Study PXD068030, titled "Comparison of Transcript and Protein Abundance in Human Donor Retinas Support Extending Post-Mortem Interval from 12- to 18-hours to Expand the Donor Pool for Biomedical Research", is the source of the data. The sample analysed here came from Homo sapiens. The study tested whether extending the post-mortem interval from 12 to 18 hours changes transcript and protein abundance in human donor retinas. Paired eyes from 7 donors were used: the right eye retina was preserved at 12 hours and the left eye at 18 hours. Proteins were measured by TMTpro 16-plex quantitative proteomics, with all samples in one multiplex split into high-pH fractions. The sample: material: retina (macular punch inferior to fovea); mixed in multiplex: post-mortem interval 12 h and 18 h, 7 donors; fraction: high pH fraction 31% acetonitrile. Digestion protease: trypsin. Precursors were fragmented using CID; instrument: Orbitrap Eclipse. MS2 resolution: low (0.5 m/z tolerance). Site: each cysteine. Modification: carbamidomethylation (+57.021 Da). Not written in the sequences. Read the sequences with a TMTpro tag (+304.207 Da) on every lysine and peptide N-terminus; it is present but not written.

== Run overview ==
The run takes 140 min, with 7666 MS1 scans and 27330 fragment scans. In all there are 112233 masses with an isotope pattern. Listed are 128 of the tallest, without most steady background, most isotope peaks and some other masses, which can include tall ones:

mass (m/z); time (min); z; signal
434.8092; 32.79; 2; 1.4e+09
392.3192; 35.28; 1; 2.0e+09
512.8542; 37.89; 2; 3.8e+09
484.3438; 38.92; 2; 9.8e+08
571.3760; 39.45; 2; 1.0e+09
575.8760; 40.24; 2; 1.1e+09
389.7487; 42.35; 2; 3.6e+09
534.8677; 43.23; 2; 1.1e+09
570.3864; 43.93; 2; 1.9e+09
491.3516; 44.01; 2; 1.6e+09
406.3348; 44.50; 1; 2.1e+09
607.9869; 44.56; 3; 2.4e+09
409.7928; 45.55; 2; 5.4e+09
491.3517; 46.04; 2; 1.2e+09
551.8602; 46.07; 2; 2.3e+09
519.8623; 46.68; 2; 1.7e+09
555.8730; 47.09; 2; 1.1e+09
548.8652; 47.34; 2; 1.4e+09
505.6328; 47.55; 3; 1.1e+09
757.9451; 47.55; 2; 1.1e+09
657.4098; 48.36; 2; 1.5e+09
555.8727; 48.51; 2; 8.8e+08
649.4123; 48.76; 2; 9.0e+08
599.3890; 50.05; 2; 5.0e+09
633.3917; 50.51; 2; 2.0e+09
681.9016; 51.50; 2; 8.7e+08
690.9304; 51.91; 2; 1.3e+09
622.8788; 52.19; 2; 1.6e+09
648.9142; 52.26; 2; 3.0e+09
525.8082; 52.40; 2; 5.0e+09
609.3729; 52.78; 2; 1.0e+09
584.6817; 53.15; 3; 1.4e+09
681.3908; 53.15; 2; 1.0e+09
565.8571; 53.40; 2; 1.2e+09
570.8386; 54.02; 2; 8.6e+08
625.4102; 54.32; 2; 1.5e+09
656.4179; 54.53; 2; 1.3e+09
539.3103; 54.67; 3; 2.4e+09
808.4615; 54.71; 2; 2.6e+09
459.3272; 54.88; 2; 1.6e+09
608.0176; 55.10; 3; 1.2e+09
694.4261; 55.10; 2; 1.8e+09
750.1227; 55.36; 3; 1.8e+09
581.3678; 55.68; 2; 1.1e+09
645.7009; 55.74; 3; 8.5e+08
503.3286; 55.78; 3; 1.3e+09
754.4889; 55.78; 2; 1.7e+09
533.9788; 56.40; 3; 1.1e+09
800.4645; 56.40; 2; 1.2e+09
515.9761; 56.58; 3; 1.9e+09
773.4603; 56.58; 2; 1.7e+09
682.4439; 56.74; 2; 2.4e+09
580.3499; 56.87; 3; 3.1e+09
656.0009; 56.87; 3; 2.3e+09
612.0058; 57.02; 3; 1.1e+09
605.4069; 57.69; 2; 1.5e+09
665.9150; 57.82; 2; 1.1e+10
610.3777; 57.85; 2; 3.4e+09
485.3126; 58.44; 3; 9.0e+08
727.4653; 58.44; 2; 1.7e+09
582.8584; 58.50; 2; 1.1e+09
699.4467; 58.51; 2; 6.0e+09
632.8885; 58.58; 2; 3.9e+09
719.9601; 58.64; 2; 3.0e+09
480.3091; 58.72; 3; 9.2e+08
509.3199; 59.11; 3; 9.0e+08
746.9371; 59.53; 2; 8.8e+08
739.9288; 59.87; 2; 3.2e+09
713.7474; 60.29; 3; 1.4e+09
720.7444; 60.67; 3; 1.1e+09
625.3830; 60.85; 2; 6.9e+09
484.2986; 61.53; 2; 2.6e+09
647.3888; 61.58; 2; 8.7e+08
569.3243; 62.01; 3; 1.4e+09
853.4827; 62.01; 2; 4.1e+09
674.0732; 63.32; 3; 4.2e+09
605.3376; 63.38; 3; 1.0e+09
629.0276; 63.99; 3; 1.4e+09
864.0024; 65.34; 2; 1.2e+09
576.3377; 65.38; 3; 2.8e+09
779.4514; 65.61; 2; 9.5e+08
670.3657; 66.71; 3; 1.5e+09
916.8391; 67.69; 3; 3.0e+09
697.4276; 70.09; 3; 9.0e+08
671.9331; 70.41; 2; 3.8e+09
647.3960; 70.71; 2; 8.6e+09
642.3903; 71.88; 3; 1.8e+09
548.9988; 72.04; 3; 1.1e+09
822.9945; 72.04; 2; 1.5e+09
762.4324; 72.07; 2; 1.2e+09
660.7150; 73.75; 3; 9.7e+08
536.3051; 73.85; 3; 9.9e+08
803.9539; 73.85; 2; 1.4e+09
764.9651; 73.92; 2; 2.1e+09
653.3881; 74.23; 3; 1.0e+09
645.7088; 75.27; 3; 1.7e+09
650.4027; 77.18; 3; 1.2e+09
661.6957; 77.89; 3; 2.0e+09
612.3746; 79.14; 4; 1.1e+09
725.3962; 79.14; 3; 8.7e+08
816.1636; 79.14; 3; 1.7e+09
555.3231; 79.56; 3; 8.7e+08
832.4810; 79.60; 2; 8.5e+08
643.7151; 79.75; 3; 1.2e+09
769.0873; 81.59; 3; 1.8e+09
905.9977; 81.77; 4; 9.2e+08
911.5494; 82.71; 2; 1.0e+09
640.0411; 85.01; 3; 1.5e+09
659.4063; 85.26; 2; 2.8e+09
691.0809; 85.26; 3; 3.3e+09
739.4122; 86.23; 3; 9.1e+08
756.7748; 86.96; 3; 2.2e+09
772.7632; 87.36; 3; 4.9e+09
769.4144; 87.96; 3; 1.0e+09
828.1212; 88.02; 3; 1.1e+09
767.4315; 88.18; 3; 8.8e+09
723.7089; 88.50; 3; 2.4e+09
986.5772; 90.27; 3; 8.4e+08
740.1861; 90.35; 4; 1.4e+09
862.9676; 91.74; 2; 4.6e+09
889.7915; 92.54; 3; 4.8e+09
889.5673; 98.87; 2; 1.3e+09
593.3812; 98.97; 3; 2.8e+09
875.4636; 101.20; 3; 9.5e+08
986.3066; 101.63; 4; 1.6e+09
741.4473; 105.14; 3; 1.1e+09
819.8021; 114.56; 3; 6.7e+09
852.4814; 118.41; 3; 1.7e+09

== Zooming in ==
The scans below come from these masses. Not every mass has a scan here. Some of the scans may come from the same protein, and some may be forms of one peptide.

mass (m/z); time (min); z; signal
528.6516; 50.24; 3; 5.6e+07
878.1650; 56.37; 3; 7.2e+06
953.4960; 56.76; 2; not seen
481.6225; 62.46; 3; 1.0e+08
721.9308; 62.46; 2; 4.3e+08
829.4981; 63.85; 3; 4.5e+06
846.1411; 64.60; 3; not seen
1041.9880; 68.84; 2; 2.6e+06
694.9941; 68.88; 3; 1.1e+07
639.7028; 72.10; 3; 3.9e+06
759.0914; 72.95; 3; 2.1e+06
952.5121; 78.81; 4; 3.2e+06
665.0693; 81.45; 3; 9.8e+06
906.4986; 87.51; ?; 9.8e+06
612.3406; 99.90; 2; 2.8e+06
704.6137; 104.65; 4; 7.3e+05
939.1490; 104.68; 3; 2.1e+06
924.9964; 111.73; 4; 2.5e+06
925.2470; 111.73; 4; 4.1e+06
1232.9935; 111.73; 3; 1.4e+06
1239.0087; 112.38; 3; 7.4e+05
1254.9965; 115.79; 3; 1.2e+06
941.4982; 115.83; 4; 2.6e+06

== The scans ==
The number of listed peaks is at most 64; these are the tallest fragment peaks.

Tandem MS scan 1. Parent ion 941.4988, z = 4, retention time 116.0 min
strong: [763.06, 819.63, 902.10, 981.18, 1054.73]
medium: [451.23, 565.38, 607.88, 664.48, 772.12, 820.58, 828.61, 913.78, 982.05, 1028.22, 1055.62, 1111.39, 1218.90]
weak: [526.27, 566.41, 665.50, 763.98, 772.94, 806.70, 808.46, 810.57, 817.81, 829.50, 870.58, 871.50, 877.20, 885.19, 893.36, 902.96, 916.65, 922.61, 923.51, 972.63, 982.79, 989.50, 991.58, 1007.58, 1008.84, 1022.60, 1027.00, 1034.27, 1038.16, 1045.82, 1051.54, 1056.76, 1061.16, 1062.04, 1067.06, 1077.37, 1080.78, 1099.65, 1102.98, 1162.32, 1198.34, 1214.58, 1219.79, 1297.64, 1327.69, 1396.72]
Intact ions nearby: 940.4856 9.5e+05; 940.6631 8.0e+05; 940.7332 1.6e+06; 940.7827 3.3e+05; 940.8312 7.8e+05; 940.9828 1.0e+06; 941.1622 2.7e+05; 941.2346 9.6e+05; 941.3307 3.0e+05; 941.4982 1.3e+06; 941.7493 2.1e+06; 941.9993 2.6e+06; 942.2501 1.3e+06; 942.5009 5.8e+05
ID: ADFNAVEYINTLFPTEQSLANIDEVVNK
Reliability: good, 90%
Could also be: n/a
Protein: Vacuolar protein sorting-associated protein 53 homolog (VPS53, Q5VIR6)
Interpreted peaks: 451.23 [y1 +K], 565.38 [y2 +N], 664.48 [y3 +V], 1007.58 [y6 +DEV], 981.18 [y15^2+], 1054.73 [y16^2+ +F], 1111.39 [y17^2+ +L], 1218.90 [y19^2+ +NT], 922.61 [b6], 1051.54 [b7 +E], 1214.58 [b8 +Y], 607.88 [b8^2+], 1327.69 [b9 +I], 772.12 [b11^2+ +NT], 828.61 [b12^2+ +L], 902.10 [b13^2+ +F], 566.41 [y2 isotope], 665.50 [y3 isotope]

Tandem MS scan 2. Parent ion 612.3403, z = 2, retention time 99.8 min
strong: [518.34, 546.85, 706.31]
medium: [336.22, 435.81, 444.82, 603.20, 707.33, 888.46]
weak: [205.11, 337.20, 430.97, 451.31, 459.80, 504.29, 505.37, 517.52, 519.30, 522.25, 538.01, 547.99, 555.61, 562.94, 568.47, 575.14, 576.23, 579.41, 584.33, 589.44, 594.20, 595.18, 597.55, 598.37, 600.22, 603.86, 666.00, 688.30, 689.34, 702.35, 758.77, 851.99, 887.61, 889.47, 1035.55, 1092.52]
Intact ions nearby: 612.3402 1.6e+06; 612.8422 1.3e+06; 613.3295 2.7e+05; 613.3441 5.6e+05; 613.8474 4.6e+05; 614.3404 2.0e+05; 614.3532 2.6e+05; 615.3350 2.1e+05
ID: GGVPSWFGL
Reliability: firm, 99%
Could also be: n/a
Protein: Large ribosomal subunit protein uL23m (MRPL23, Q16540)
Interpreted peaks: 336.22 [y3 +FGL], 522.25 [y4 +W], 706.31 [y6 +PS], 518.34 [b3 +GGV], 702.35 [b5 +PS], 888.46 [b6 +W], 1035.55 [b7 +F], 1092.52 [b8 +G], 504.29 [y4-18], 688.30 [y6-18], 603.20 [parent-18^2+], 519.30 [b3 isotope], 689.34 [y6-18 isotope], 707.33 [y6 isotope], 889.47 [b6 isotope]

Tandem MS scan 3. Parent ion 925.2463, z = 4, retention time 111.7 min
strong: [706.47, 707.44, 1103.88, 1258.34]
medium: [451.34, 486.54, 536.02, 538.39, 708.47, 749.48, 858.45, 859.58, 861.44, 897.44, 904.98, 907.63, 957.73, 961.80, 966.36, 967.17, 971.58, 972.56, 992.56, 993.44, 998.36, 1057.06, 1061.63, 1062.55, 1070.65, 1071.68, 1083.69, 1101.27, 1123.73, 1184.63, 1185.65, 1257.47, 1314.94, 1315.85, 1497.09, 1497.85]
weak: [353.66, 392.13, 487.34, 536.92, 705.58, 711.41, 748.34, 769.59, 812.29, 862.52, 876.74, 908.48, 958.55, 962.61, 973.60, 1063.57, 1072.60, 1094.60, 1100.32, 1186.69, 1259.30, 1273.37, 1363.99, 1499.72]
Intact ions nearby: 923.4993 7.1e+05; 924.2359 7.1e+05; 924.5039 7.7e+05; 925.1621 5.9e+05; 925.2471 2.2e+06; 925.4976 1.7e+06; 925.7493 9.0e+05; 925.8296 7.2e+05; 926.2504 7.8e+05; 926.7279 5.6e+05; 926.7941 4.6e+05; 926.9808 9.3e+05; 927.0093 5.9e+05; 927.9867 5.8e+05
ID: VYGSFLVNPESGYNVSLLYDLENLPASK isolated at M+1
Reliability: tentative, 50%
Could also be: VYGSFLVNPESGYN(deam)VSLLYDLENLPASK (speculative, 20%); VYGSFLVNPESGYNVSLLYDLEN(deam)LPASK (speculative, 10%)
Protein: Actin-related protein 2/3 complex subunit 2 (ARPC2, O15144)
Interpreted peaks (top candidate): 451.34 [y1 +K], 538.39 [y2 +S], 706.47 [y4 +PA], 353.66 [y4^2+], 1257.47 [y20^2+], 1363.99 [y22^2+ +VN], 711.41 [b4], 858.45 [b5 +F], 971.58 [b6 +L], 486.54 [b6^2+], 1070.65 [b7 +V], 536.02 [b7^2+], 1184.63 [b8 +N], 749.48 [b11^2+ +PES], 966.36 [b15^2+], 907.63 [b14-18^2+], 1057.06 [b17-18^2+], 707.44 [y4 isotope], 859.58 [b5 isotope], 1071.68 [b7 isotope]

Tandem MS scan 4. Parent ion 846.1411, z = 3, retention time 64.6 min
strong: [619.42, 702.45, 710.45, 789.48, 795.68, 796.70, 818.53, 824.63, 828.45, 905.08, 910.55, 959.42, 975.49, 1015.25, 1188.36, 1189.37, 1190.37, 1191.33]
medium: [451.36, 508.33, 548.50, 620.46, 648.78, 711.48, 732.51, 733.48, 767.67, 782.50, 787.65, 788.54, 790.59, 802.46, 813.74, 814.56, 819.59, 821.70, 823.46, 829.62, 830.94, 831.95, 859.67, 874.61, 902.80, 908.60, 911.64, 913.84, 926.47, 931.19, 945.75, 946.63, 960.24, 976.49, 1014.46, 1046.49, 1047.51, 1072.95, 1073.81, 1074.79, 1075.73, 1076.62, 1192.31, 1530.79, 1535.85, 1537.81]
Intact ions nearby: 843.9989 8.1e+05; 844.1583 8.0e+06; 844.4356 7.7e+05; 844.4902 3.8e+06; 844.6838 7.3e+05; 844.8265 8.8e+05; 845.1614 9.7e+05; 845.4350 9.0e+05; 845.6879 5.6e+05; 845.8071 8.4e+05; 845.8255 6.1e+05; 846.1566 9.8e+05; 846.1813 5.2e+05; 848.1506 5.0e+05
ID: GTIVLASPGWTTHSISDGK isolated at M+1
Reliability: firm, 99%
Could also be: n/a
Protein: Prostaglandin reductase 1 (PTGR1, Q14914)
Interpreted peaks: 451.36 [y1 +K], 508.33 [y2 +G], 710.45 [y4 +SD], 823.46 [y5 +I], 910.55 [y6 +S], 1047.51 [y7 +H], 795.68 [y12^2+], 874.61 [y14^2+ +AS], 931.19 [y15^2+ +L], 788.54 [b5], 859.67 [b6 +A], 946.63 [b7 +S], 813.74 [b13^2+], 913.84 [b15^2+ +SI], 1014.46 [b17^2+ +SD], 548.50 [a3], 911.64 [y6 isotope]

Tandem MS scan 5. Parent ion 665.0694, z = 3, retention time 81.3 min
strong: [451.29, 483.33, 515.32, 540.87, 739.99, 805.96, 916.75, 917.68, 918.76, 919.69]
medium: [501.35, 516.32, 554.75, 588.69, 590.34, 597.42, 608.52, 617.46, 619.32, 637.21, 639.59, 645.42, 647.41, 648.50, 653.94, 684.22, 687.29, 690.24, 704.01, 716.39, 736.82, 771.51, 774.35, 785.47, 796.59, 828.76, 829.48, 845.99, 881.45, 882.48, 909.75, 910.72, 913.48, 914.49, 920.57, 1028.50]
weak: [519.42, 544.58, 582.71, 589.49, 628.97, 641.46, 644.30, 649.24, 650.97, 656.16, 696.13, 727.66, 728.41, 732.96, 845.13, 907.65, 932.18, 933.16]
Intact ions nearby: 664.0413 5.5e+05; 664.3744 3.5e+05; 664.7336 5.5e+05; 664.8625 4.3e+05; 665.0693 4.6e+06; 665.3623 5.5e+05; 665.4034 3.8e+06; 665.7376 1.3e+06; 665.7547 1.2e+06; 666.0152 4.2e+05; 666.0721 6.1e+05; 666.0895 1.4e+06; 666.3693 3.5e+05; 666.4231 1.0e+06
ID: KIDDLIGDLVQR
Reliability: firm, 99%
Could also be: n/a
Protein: Bis(5'-adenosyl)-triphosphatase ENPP4 (ENPP4, Q9Y6X5)
Interpreted peaks: 515.32 [y4], 687.29 [y6 +GD], 913.48 [y8 +LI], 1028.50 [y9 +D], 628.97 [y11^2+ +ID], 483.33 [b3^2+ +KID], 540.87 [b4^2+ +D], 597.42 [b5^2+ +L], 653.94 [b6^2+ +I], 739.99 [b8^2+ +GD], 796.59 [b9^2+ +L], 845.99 [b10^2+ +V], 516.32 [y4 isotope], 914.49 [y8 isotope]

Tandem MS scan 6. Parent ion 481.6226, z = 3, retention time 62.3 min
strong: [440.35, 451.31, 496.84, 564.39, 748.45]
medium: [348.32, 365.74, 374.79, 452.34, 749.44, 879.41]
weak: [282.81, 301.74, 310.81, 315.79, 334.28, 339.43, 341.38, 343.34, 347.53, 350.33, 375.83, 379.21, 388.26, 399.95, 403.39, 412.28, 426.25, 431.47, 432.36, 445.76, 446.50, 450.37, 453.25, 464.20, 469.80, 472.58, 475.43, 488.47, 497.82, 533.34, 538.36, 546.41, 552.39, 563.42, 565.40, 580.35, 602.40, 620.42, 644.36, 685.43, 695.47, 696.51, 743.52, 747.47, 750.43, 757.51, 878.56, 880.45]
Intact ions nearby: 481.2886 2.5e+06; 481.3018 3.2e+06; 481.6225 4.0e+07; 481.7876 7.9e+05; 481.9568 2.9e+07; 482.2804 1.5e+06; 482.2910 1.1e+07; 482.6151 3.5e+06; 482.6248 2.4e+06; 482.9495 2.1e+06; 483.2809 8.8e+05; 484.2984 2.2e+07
ID: QM(ox)DAILK
Reliability: good, 85%
Could also be: DLSQMLK (speculative, 5%)
The evidence is split between these peptides.
Protein: Transmembrane and coiled-coil domain-containing protein 4 (TMCO4, Q5TGY1)
Interpreted peaks (top candidate): 451.31 [y1 +K], 564.39 [y2 +L], 282.81 [y2^2+], 748.45 [y4 +AI], 432.36 [y5^2+ +D], 695.47 [b3 +QM(ox)D], 348.32 [b3^2+], 879.41 [b5 +AI], 440.35 [b5^2+], 496.84 [b6^2+ +L], 365.74 [y4-18^2+], 374.79 [y4^2+ or b4-18^2+], 452.34 [y1 isotope], 565.40 [y2 isotope], 696.51 [b3 isotope], 749.44 [y4 isotope], 880.45 [b5 isotope]

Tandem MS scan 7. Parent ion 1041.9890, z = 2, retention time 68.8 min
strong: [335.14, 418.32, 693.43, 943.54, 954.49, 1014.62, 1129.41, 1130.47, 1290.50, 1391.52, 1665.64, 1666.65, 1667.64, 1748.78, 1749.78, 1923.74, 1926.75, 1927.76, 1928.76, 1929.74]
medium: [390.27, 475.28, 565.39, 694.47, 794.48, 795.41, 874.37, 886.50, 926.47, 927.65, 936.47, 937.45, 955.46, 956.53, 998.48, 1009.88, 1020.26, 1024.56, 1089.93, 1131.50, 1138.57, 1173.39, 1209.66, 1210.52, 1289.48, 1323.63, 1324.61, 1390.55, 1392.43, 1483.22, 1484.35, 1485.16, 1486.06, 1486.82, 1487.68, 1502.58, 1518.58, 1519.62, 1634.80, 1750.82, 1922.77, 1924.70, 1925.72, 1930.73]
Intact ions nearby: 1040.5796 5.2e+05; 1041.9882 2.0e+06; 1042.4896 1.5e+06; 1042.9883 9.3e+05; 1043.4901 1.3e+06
ID: IFQTCPSANYFDCR
Reliability: firm, 99%
Could also be: n/a
Protein: Proteasome subunit alpha type-1 (PSMA1, P25786)
Interpreted peaks: 335.14 [y2 +CR], 874.37 [y6], 1129.41 [y9 +PSA], 1289.48 [y10 +C], 1390.55 [y11 +T], 1518.58 [y12 +Q], 1665.64 [y13 +F], 418.32 [b1 +I], 565.39 [b2 +F], 693.43 [b3 +Q], 794.48 [b4 +T], 954.49 [b5 +C], 1138.57 [b7 +PS], 1209.66 [b8 +A], 1323.63 [b9 +N], 1748.78 [b12 +YFD], 936.47 [b5-18], 390.27 [a1], 926.47 [a5], 694.47 [b3 isotope], 795.41 [b4 isotope], 955.46 [b5 isotope]

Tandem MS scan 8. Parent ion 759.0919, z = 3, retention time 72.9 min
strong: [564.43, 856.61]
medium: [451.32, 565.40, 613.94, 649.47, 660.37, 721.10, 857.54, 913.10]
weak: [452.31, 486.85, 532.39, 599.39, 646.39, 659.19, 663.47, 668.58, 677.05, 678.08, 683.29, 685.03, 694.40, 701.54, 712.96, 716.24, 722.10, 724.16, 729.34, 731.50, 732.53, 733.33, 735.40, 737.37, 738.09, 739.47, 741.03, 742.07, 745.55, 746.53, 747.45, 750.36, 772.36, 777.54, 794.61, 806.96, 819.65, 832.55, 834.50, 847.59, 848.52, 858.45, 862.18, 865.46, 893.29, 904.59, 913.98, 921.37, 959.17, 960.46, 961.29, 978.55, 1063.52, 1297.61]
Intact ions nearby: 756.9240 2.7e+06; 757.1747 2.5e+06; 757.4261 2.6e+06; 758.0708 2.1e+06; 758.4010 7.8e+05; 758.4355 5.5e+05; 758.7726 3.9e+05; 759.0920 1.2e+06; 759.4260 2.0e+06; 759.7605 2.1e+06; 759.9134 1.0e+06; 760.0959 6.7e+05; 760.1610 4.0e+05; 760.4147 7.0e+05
ID: TLVDVCAYAGSGNVLK
Reliability: firm, 99%
Could also be: n/a
Protein: 26S proteasome non-ATPase regulatory subunit 2 (PSMD2, Q13200)
Interpreted peaks: 451.32 [y1 +K], 564.43 [y2 +L], 663.47 [y3 +V], 777.54 [y4 +N], 834.50 [y5 +G], 978.55 [y7 +GS], 733.33 [b4], 832.55 [b5 +V], 1063.52 [b7 +CA], 613.94 [b8^2+ +Y], 1297.61 [b9 +A], 649.47 [b9^2+], 721.10 [b11^2+ +GS], 856.61 [b14^2+ +GNV], 913.10 [b15^2+ +L], 646.39 [y3-17], 452.31 [y1 isotope], 565.40 [y2 isotope]

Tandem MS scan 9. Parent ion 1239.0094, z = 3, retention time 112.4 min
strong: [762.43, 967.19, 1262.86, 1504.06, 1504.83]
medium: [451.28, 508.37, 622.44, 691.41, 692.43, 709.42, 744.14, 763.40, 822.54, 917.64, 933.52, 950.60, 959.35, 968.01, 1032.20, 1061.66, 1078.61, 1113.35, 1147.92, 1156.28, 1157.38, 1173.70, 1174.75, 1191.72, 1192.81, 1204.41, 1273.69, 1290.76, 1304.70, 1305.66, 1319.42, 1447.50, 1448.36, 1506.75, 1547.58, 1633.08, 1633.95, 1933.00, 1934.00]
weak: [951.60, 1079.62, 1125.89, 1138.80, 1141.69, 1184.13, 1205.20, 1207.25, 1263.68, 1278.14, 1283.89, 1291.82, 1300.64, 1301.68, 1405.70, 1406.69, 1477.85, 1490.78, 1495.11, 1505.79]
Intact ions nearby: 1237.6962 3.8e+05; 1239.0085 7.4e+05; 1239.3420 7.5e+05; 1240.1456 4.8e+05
ID: VGETAPPNAYTVTDLVEYSIVIQQLSNGK
Reliability: firm, 99%
Could also be: n/a
Protein: Dolichyl-diphosphooligosaccharide--protein glycosyltransferase 48 kDa subunit (DDOST, P39656)
Interpreted peaks: 451.28 [y1 +K], 508.37 [y2 +G], 622.44 [y3 +N], 709.42 [y4 +S], 822.54 [y5 +L], 950.60 [y6 +Q], 1078.61 [y7 +Q], 1191.72 [y8 +I], 1290.76 [y9 +V], 1490.78 [y11 +SI], 691.41 [b4], 762.43 [b5 +A], 1141.69 [b9], 1304.70 [b10 +Y], 1405.70 [b11 +T], 917.64 [b15^2+], 1933.00 [b16 +V], 967.19 [b16^2+], 1113.35 [b18^2+ +EY], 1262.86 [b21^2+ +SIV], 1319.42 [b22^2+ +I], 1447.50 [b24^2+ +QQ], 1504.06 [b25^2+ +L], 1547.58 [b26^2+ +S], 1633.08 [b28^2+ +NG], 692.43 [y4-17], 933.52 [y6-17], 1061.66 [y7-17], 1173.70 [y8-18], 1174.75 [y8-17], 1273.69 [y9-17], 1204.41 [b20-18^2+], 763.40 [b5 isotope], 951.60 [y6 isotope], 1079.62 [y7 isotope], 1192.81 [y8 isotope], 1291.82 [y9 isotope], 1305.66 [b10 isotope], 1406.69 [b11 isotope], 1934.00 [b16 isotope]

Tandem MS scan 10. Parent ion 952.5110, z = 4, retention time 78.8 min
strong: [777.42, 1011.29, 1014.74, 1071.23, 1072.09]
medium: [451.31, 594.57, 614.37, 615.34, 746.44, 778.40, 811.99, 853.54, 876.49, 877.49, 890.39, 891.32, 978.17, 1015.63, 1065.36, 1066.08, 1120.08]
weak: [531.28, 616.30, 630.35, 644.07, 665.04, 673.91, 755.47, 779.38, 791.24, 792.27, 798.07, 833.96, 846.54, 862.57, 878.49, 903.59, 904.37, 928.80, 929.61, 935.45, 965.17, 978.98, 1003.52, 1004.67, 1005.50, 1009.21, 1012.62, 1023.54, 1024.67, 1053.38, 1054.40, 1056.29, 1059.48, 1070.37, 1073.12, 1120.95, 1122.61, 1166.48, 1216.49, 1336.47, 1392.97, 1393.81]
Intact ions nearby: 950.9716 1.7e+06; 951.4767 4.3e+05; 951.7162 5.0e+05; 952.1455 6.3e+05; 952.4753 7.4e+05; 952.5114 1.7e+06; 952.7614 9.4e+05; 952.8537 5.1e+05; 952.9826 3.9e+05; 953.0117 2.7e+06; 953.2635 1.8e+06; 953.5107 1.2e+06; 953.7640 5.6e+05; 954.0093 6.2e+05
ID: AQGPPKPNTDEGGAVLPSCADLFVYYK
Reliability: firm, 99%
Could also be: n/a
Protein: Vacuolar protein sorting-associated protein 53 homolog (VPS53, Q5VIR6)
Interpreted peaks: 451.31 [y1 +K], 614.37 [y2 +Y], 777.42 [y3 +Y], 876.49 [y4 +V], 1023.54 [y5 +F], 833.96 [y11^2+], 890.39 [y12^2+ +L], 755.47 [b5], 594.57 [b6^2+ +K], 965.17 [b14^2+], 1014.74 [b15^2+ +V], 1071.23 [b16^2+ +L], 1120.08 [b17^2+ +P], 1392.97 [b22^2+], 630.35 [a4], 615.34 [y2 isotope], 778.40 [y3 isotope], 877.49 [y4 isotope], 1024.67 [y5 isotope]

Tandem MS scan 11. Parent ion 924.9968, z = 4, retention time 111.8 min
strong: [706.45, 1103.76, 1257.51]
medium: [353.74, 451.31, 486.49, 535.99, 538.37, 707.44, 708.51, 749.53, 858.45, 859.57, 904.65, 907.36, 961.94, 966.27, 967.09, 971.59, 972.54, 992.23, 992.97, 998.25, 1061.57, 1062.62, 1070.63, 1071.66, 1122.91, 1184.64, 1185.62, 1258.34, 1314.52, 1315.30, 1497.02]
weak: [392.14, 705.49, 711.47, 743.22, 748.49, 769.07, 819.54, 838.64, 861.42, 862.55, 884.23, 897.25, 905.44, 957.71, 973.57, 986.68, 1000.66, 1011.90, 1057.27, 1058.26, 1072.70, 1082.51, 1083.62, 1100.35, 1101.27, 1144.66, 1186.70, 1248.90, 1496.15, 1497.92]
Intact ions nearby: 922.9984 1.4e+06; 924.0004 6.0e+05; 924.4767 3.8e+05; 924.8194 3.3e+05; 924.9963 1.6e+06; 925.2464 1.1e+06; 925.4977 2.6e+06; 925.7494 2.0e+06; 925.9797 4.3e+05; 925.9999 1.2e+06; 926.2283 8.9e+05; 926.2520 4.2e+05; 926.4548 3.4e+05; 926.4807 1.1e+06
ID: VYGSFLVNPESGYNVSLLYDLENLPASK
Reliability: good, 90%
Could also be: n/a
Protein: Actin-related protein 2/3 complex subunit 2 (ARPC2, O15144)
Interpreted peaks: 451.31 [y1 +K], 538.37 [y2 +S], 706.45 [y4 +PA], 353.74 [y4^2+], 819.54 [y5 +L], 1062.62 [y7 +EN], 884.23 [y13^2+], 1257.51 [y20^2+], 1314.52 [y21^2+ +N], 711.47 [b4], 858.45 [b5 +F], 971.59 [b6 +L], 486.49 [b6^2+], 1070.63 [b7 +V], 535.99 [b7^2+], 1184.64 [b8 +N], 749.53 [b11^2+ +PES], 859.57 [b13^2+ +GY], 966.27 [b15^2+ +NV], 1122.91 [b18^2+ +SLL], 1000.66 [b16-18^2+], 1057.27 [b17-18^2+], 707.44 [y4 isotope], 972.54 [b6 isotope], 1071.66 [b7 isotope], 1185.62 [b8 isotope]

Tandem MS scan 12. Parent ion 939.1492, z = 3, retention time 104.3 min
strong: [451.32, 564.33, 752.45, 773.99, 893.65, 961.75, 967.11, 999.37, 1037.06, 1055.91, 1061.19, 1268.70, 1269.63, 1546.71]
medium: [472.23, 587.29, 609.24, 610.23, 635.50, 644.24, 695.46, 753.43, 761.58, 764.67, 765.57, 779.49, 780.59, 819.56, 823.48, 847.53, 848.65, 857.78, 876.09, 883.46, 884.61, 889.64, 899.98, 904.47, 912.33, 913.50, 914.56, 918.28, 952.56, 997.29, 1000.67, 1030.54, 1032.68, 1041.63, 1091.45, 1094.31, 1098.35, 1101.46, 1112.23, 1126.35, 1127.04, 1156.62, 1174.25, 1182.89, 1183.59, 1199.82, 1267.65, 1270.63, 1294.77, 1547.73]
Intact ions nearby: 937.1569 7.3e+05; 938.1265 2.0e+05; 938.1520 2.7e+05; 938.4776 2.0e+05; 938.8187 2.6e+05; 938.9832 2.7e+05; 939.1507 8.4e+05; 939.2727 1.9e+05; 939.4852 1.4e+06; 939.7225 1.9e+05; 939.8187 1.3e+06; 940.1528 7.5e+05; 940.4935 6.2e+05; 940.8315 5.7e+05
ID: EYIIEGFENM(ox)PAAFMGMLK
Reliability: firm, 99%
Could also be: n/a
Protein: Prostaglandin reductase 1 (PTGR1, Q14914)
Interpreted peaks: 451.32 [y1 +K], 564.33 [y2 +L], 695.46 [y3 +M], 752.45 [y4 +G], 883.46 [y5 +M], 1030.54 [y6 +F], 635.50 [y9^2+ +PAA], 997.29 [y15^2+], 823.48 [b4], 952.56 [b5 +E], 1156.62 [b7 +GF], 1546.71 [b10 +ENM(ox)], 773.99 [b10^2+], 857.78 [b12^2+ +PA], 893.65 [b13^2+ +A], 967.11 [b14^2+ +F], 1032.68 [b15^2+ +M], 1061.19 [b16^2+ +G], 1126.35 [b17^2+ +M], 1267.65 [b8-18], 1174.25 [b18-18^2+], 753.43 [y4 isotope], 884.61 [y5 isotope], 1547.73 [b10 isotope]

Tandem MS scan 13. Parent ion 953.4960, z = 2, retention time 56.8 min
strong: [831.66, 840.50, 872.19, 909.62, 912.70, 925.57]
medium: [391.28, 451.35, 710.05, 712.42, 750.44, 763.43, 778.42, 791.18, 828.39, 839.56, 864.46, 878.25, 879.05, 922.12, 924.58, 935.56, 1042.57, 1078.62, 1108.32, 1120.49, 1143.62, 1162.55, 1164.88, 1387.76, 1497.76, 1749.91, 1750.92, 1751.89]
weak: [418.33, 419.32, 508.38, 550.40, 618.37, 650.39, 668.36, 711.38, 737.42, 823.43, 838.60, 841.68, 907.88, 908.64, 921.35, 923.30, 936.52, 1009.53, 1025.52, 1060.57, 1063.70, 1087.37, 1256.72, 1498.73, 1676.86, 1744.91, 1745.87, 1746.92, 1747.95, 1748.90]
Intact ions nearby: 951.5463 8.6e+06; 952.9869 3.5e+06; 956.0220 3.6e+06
ID: no reliable match

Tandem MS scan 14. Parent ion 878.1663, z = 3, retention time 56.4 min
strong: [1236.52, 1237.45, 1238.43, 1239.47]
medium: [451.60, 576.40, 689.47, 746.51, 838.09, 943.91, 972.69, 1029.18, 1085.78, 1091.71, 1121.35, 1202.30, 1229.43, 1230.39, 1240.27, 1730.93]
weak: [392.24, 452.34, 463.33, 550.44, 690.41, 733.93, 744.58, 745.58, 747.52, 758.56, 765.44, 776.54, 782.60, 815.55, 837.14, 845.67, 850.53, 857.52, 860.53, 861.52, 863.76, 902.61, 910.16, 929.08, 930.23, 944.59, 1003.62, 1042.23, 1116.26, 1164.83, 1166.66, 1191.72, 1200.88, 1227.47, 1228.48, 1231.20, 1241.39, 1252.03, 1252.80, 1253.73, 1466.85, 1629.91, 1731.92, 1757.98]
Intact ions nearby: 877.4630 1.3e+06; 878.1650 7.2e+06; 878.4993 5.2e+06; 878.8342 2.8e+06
ID: SALLSVQYSSTSSDRPVVK
Reliability: firm, 99%
Could also be: n/a
Protein: Hepatic and glial cell adhesion molecule (HEPACAM, Q14CZ8)
Interpreted peaks: 550.44 [y2 +VK], 746.51 [y4 +PV], 902.61 [y5 +R], 1191.72 [y8 +SSD], 1466.85 [y11 +SST], 733.93 [y11^2+], 1629.91 [y12 +Y], 815.55 [y12^2+], 1757.98 [y13 +Q], 929.08 [y14^2+ +V], 972.69 [y15^2+ +S], 1029.18 [y16^2+ +L], 1085.78 [y17^2+ +L], 1121.35 [y18^2+ +A], 392.24 [b1 +S], 463.33 [b2 +A], 576.40 [b3 +L], 689.47 [b4 +L], 776.54 [b5 +S], 1003.62 [b7 +VQ], 1166.66 [b8 +Y], 1253.73 [b9 +S], 1730.93 [b14], 943.91 [b15^2+ +R], 1042.23 [b17^2+ +PV], 1091.71 [b18^2+ +V], 758.56 [b5-18], 747.52 [y4 isotope], 1731.92 [b14 isotope]

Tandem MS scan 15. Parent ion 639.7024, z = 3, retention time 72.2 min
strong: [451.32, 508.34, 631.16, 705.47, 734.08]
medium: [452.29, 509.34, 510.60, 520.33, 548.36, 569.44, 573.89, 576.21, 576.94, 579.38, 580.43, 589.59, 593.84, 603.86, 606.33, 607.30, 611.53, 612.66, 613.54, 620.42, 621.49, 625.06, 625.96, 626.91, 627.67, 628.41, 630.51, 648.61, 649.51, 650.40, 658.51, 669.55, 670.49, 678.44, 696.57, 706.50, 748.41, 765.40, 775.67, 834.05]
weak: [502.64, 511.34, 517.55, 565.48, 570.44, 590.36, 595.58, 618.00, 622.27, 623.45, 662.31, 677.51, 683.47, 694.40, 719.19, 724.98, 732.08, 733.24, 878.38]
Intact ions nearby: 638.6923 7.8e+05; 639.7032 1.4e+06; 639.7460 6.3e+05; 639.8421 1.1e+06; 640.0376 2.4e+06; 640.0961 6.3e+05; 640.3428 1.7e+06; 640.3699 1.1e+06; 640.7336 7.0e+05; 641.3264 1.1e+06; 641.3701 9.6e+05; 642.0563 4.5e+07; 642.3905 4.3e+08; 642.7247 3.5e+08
ID: TEGGVSGFISGLGK
Reliability: firm, 99%
Could also be: n/a
Protein: Intermembrane lipid transfer protein VPS13D (VPS13D, Q5THJ4)
Interpreted peaks: 451.32 [y1 +K], 508.34 [y2 +G], 678.44 [y4 +GL], 765.40 [y5 +S], 520.33 [b8^2+], 576.94 [b9^2+ +I], 620.42 [b10^2+ +S], 705.47 [b12^2+ +GL], 734.08 [b13^2+ +G], 452.29 [y1 isotope], 509.34 [y2 isotope]

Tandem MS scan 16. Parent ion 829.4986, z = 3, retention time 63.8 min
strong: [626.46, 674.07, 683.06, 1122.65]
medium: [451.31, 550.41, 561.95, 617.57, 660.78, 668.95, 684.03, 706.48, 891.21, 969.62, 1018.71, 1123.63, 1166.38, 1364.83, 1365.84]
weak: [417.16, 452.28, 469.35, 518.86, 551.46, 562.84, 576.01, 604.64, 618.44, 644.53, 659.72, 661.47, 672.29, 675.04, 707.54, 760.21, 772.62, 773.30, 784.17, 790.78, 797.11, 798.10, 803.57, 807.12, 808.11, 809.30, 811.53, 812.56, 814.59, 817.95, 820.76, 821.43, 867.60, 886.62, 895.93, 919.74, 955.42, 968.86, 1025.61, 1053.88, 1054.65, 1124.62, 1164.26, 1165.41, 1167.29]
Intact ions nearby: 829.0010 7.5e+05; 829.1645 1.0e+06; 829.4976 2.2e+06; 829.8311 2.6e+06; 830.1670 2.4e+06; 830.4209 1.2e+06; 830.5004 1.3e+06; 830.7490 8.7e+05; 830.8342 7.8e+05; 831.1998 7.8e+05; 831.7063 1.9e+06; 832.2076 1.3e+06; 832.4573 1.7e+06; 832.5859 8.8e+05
ID: KAEVNTIPGFDGVVK
Reliability: firm, 99%
Could also be: n/a
Protein: Propionyl-CoA carboxylase alpha chain, mitochondrial (PCCA, P05165)
Interpreted peaks: 451.31 [y1 +K], 550.41 [y2 +V], 706.48 [y4 +GV], 821.43 [y5 +D], 1025.61 [y7 +GF], 1122.65 [y8 +P], 561.95 [y8^2+], 668.95 [y10^2+ +TI], 469.35 [b3^2+ +KAE], 518.86 [b4^2+ +V], 576.01 [b5^2+ +N], 626.46 [b6^2+ +T], 1364.83 [b7 +I], 683.06 [b7^2+], 891.21 [b11^2+], 803.57 [y5-18], 617.57 [b6-18^2+], 674.07 [b7-18^2+], 1018.71 [b14^2+ or b4-18], 452.28 [y1 isotope], 551.46 [y2 isotope], 707.54 [y4 isotope], 1123.63 [y8 isotope], 1365.84 [b7 isotope]

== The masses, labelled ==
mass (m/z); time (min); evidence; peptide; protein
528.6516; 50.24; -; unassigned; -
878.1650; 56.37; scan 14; SALLSVQYSSTSSDRPVVK; HEPACAM
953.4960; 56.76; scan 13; unassigned; -
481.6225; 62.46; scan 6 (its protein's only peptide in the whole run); QM(ox)DAILK; TMCO4 (rests on one peptide)
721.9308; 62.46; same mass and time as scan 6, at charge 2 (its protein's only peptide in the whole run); QM(ox)DAILK; TMCO4 (rests on one peptide)
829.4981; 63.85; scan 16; KAEVNTIPGFDGVVK; PCCA
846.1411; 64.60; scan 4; GTIVLASPGWTTHSISDGK isolated at M+1; PTGR1
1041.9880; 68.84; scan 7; IFQTCPSANYFDCR; PSMA1
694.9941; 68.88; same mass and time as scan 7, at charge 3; IFQTCPSANYFDCR; PSMA1
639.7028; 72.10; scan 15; TEGGVSGFISGLGK; VPS13D
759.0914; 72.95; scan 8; TLVDVCAYAGSGNVLK; PSMD2
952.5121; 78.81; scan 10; AQGPPKPNTDEGGAVLPSCADLFVYYK; VPS53
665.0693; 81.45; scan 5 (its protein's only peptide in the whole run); KIDDLIGDLVQR; ENPP4 (rests on one peptide)
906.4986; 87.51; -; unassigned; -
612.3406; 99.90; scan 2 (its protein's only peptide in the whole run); GGVPSWFGL; MRPL23 (rests on one peptide)
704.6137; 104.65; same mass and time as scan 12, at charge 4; EYIIEGFENM(ox)PAAFMGMLK; PTGR1
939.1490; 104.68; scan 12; EYIIEGFENM(ox)PAAFMGMLK; PTGR1
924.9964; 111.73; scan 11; VYGSFLVNPESGYNVSLLYDLENLPASK; ARPC2
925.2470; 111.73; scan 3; VYGSFLVNPESGYNVSLLYDLENLPASK isolated at M+1 (modification uncertain); ARPC2
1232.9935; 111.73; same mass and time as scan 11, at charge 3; VYGSFLVNPESGYNVSLLYDLENLPASK; ARPC2
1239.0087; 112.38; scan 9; VGETAPPNAYTVTDLVEYSIVIQQLSNGK; DDOST
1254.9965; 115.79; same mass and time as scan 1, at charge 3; ADFNAVEYINTLFPTEQSLANIDEVVNK; VPS53
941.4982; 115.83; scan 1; ADFNAVEYINTLFPTEQSLANIDEVVNK; VPS53

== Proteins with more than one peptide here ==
- Scans 1 and 10: 2 peptides of Vacuolar protein sorting-associated protein 53 homolog (VPS53, Q5VIR6). These scans cover residues 40-67 and 453-479 of its 832 residues.
- Scans 4 and 12: 2 peptides of Prostaglandin reductase 1 (PTGR1, Q14914). These scans cover residues 82-100 and 300-318 of its 329 residues.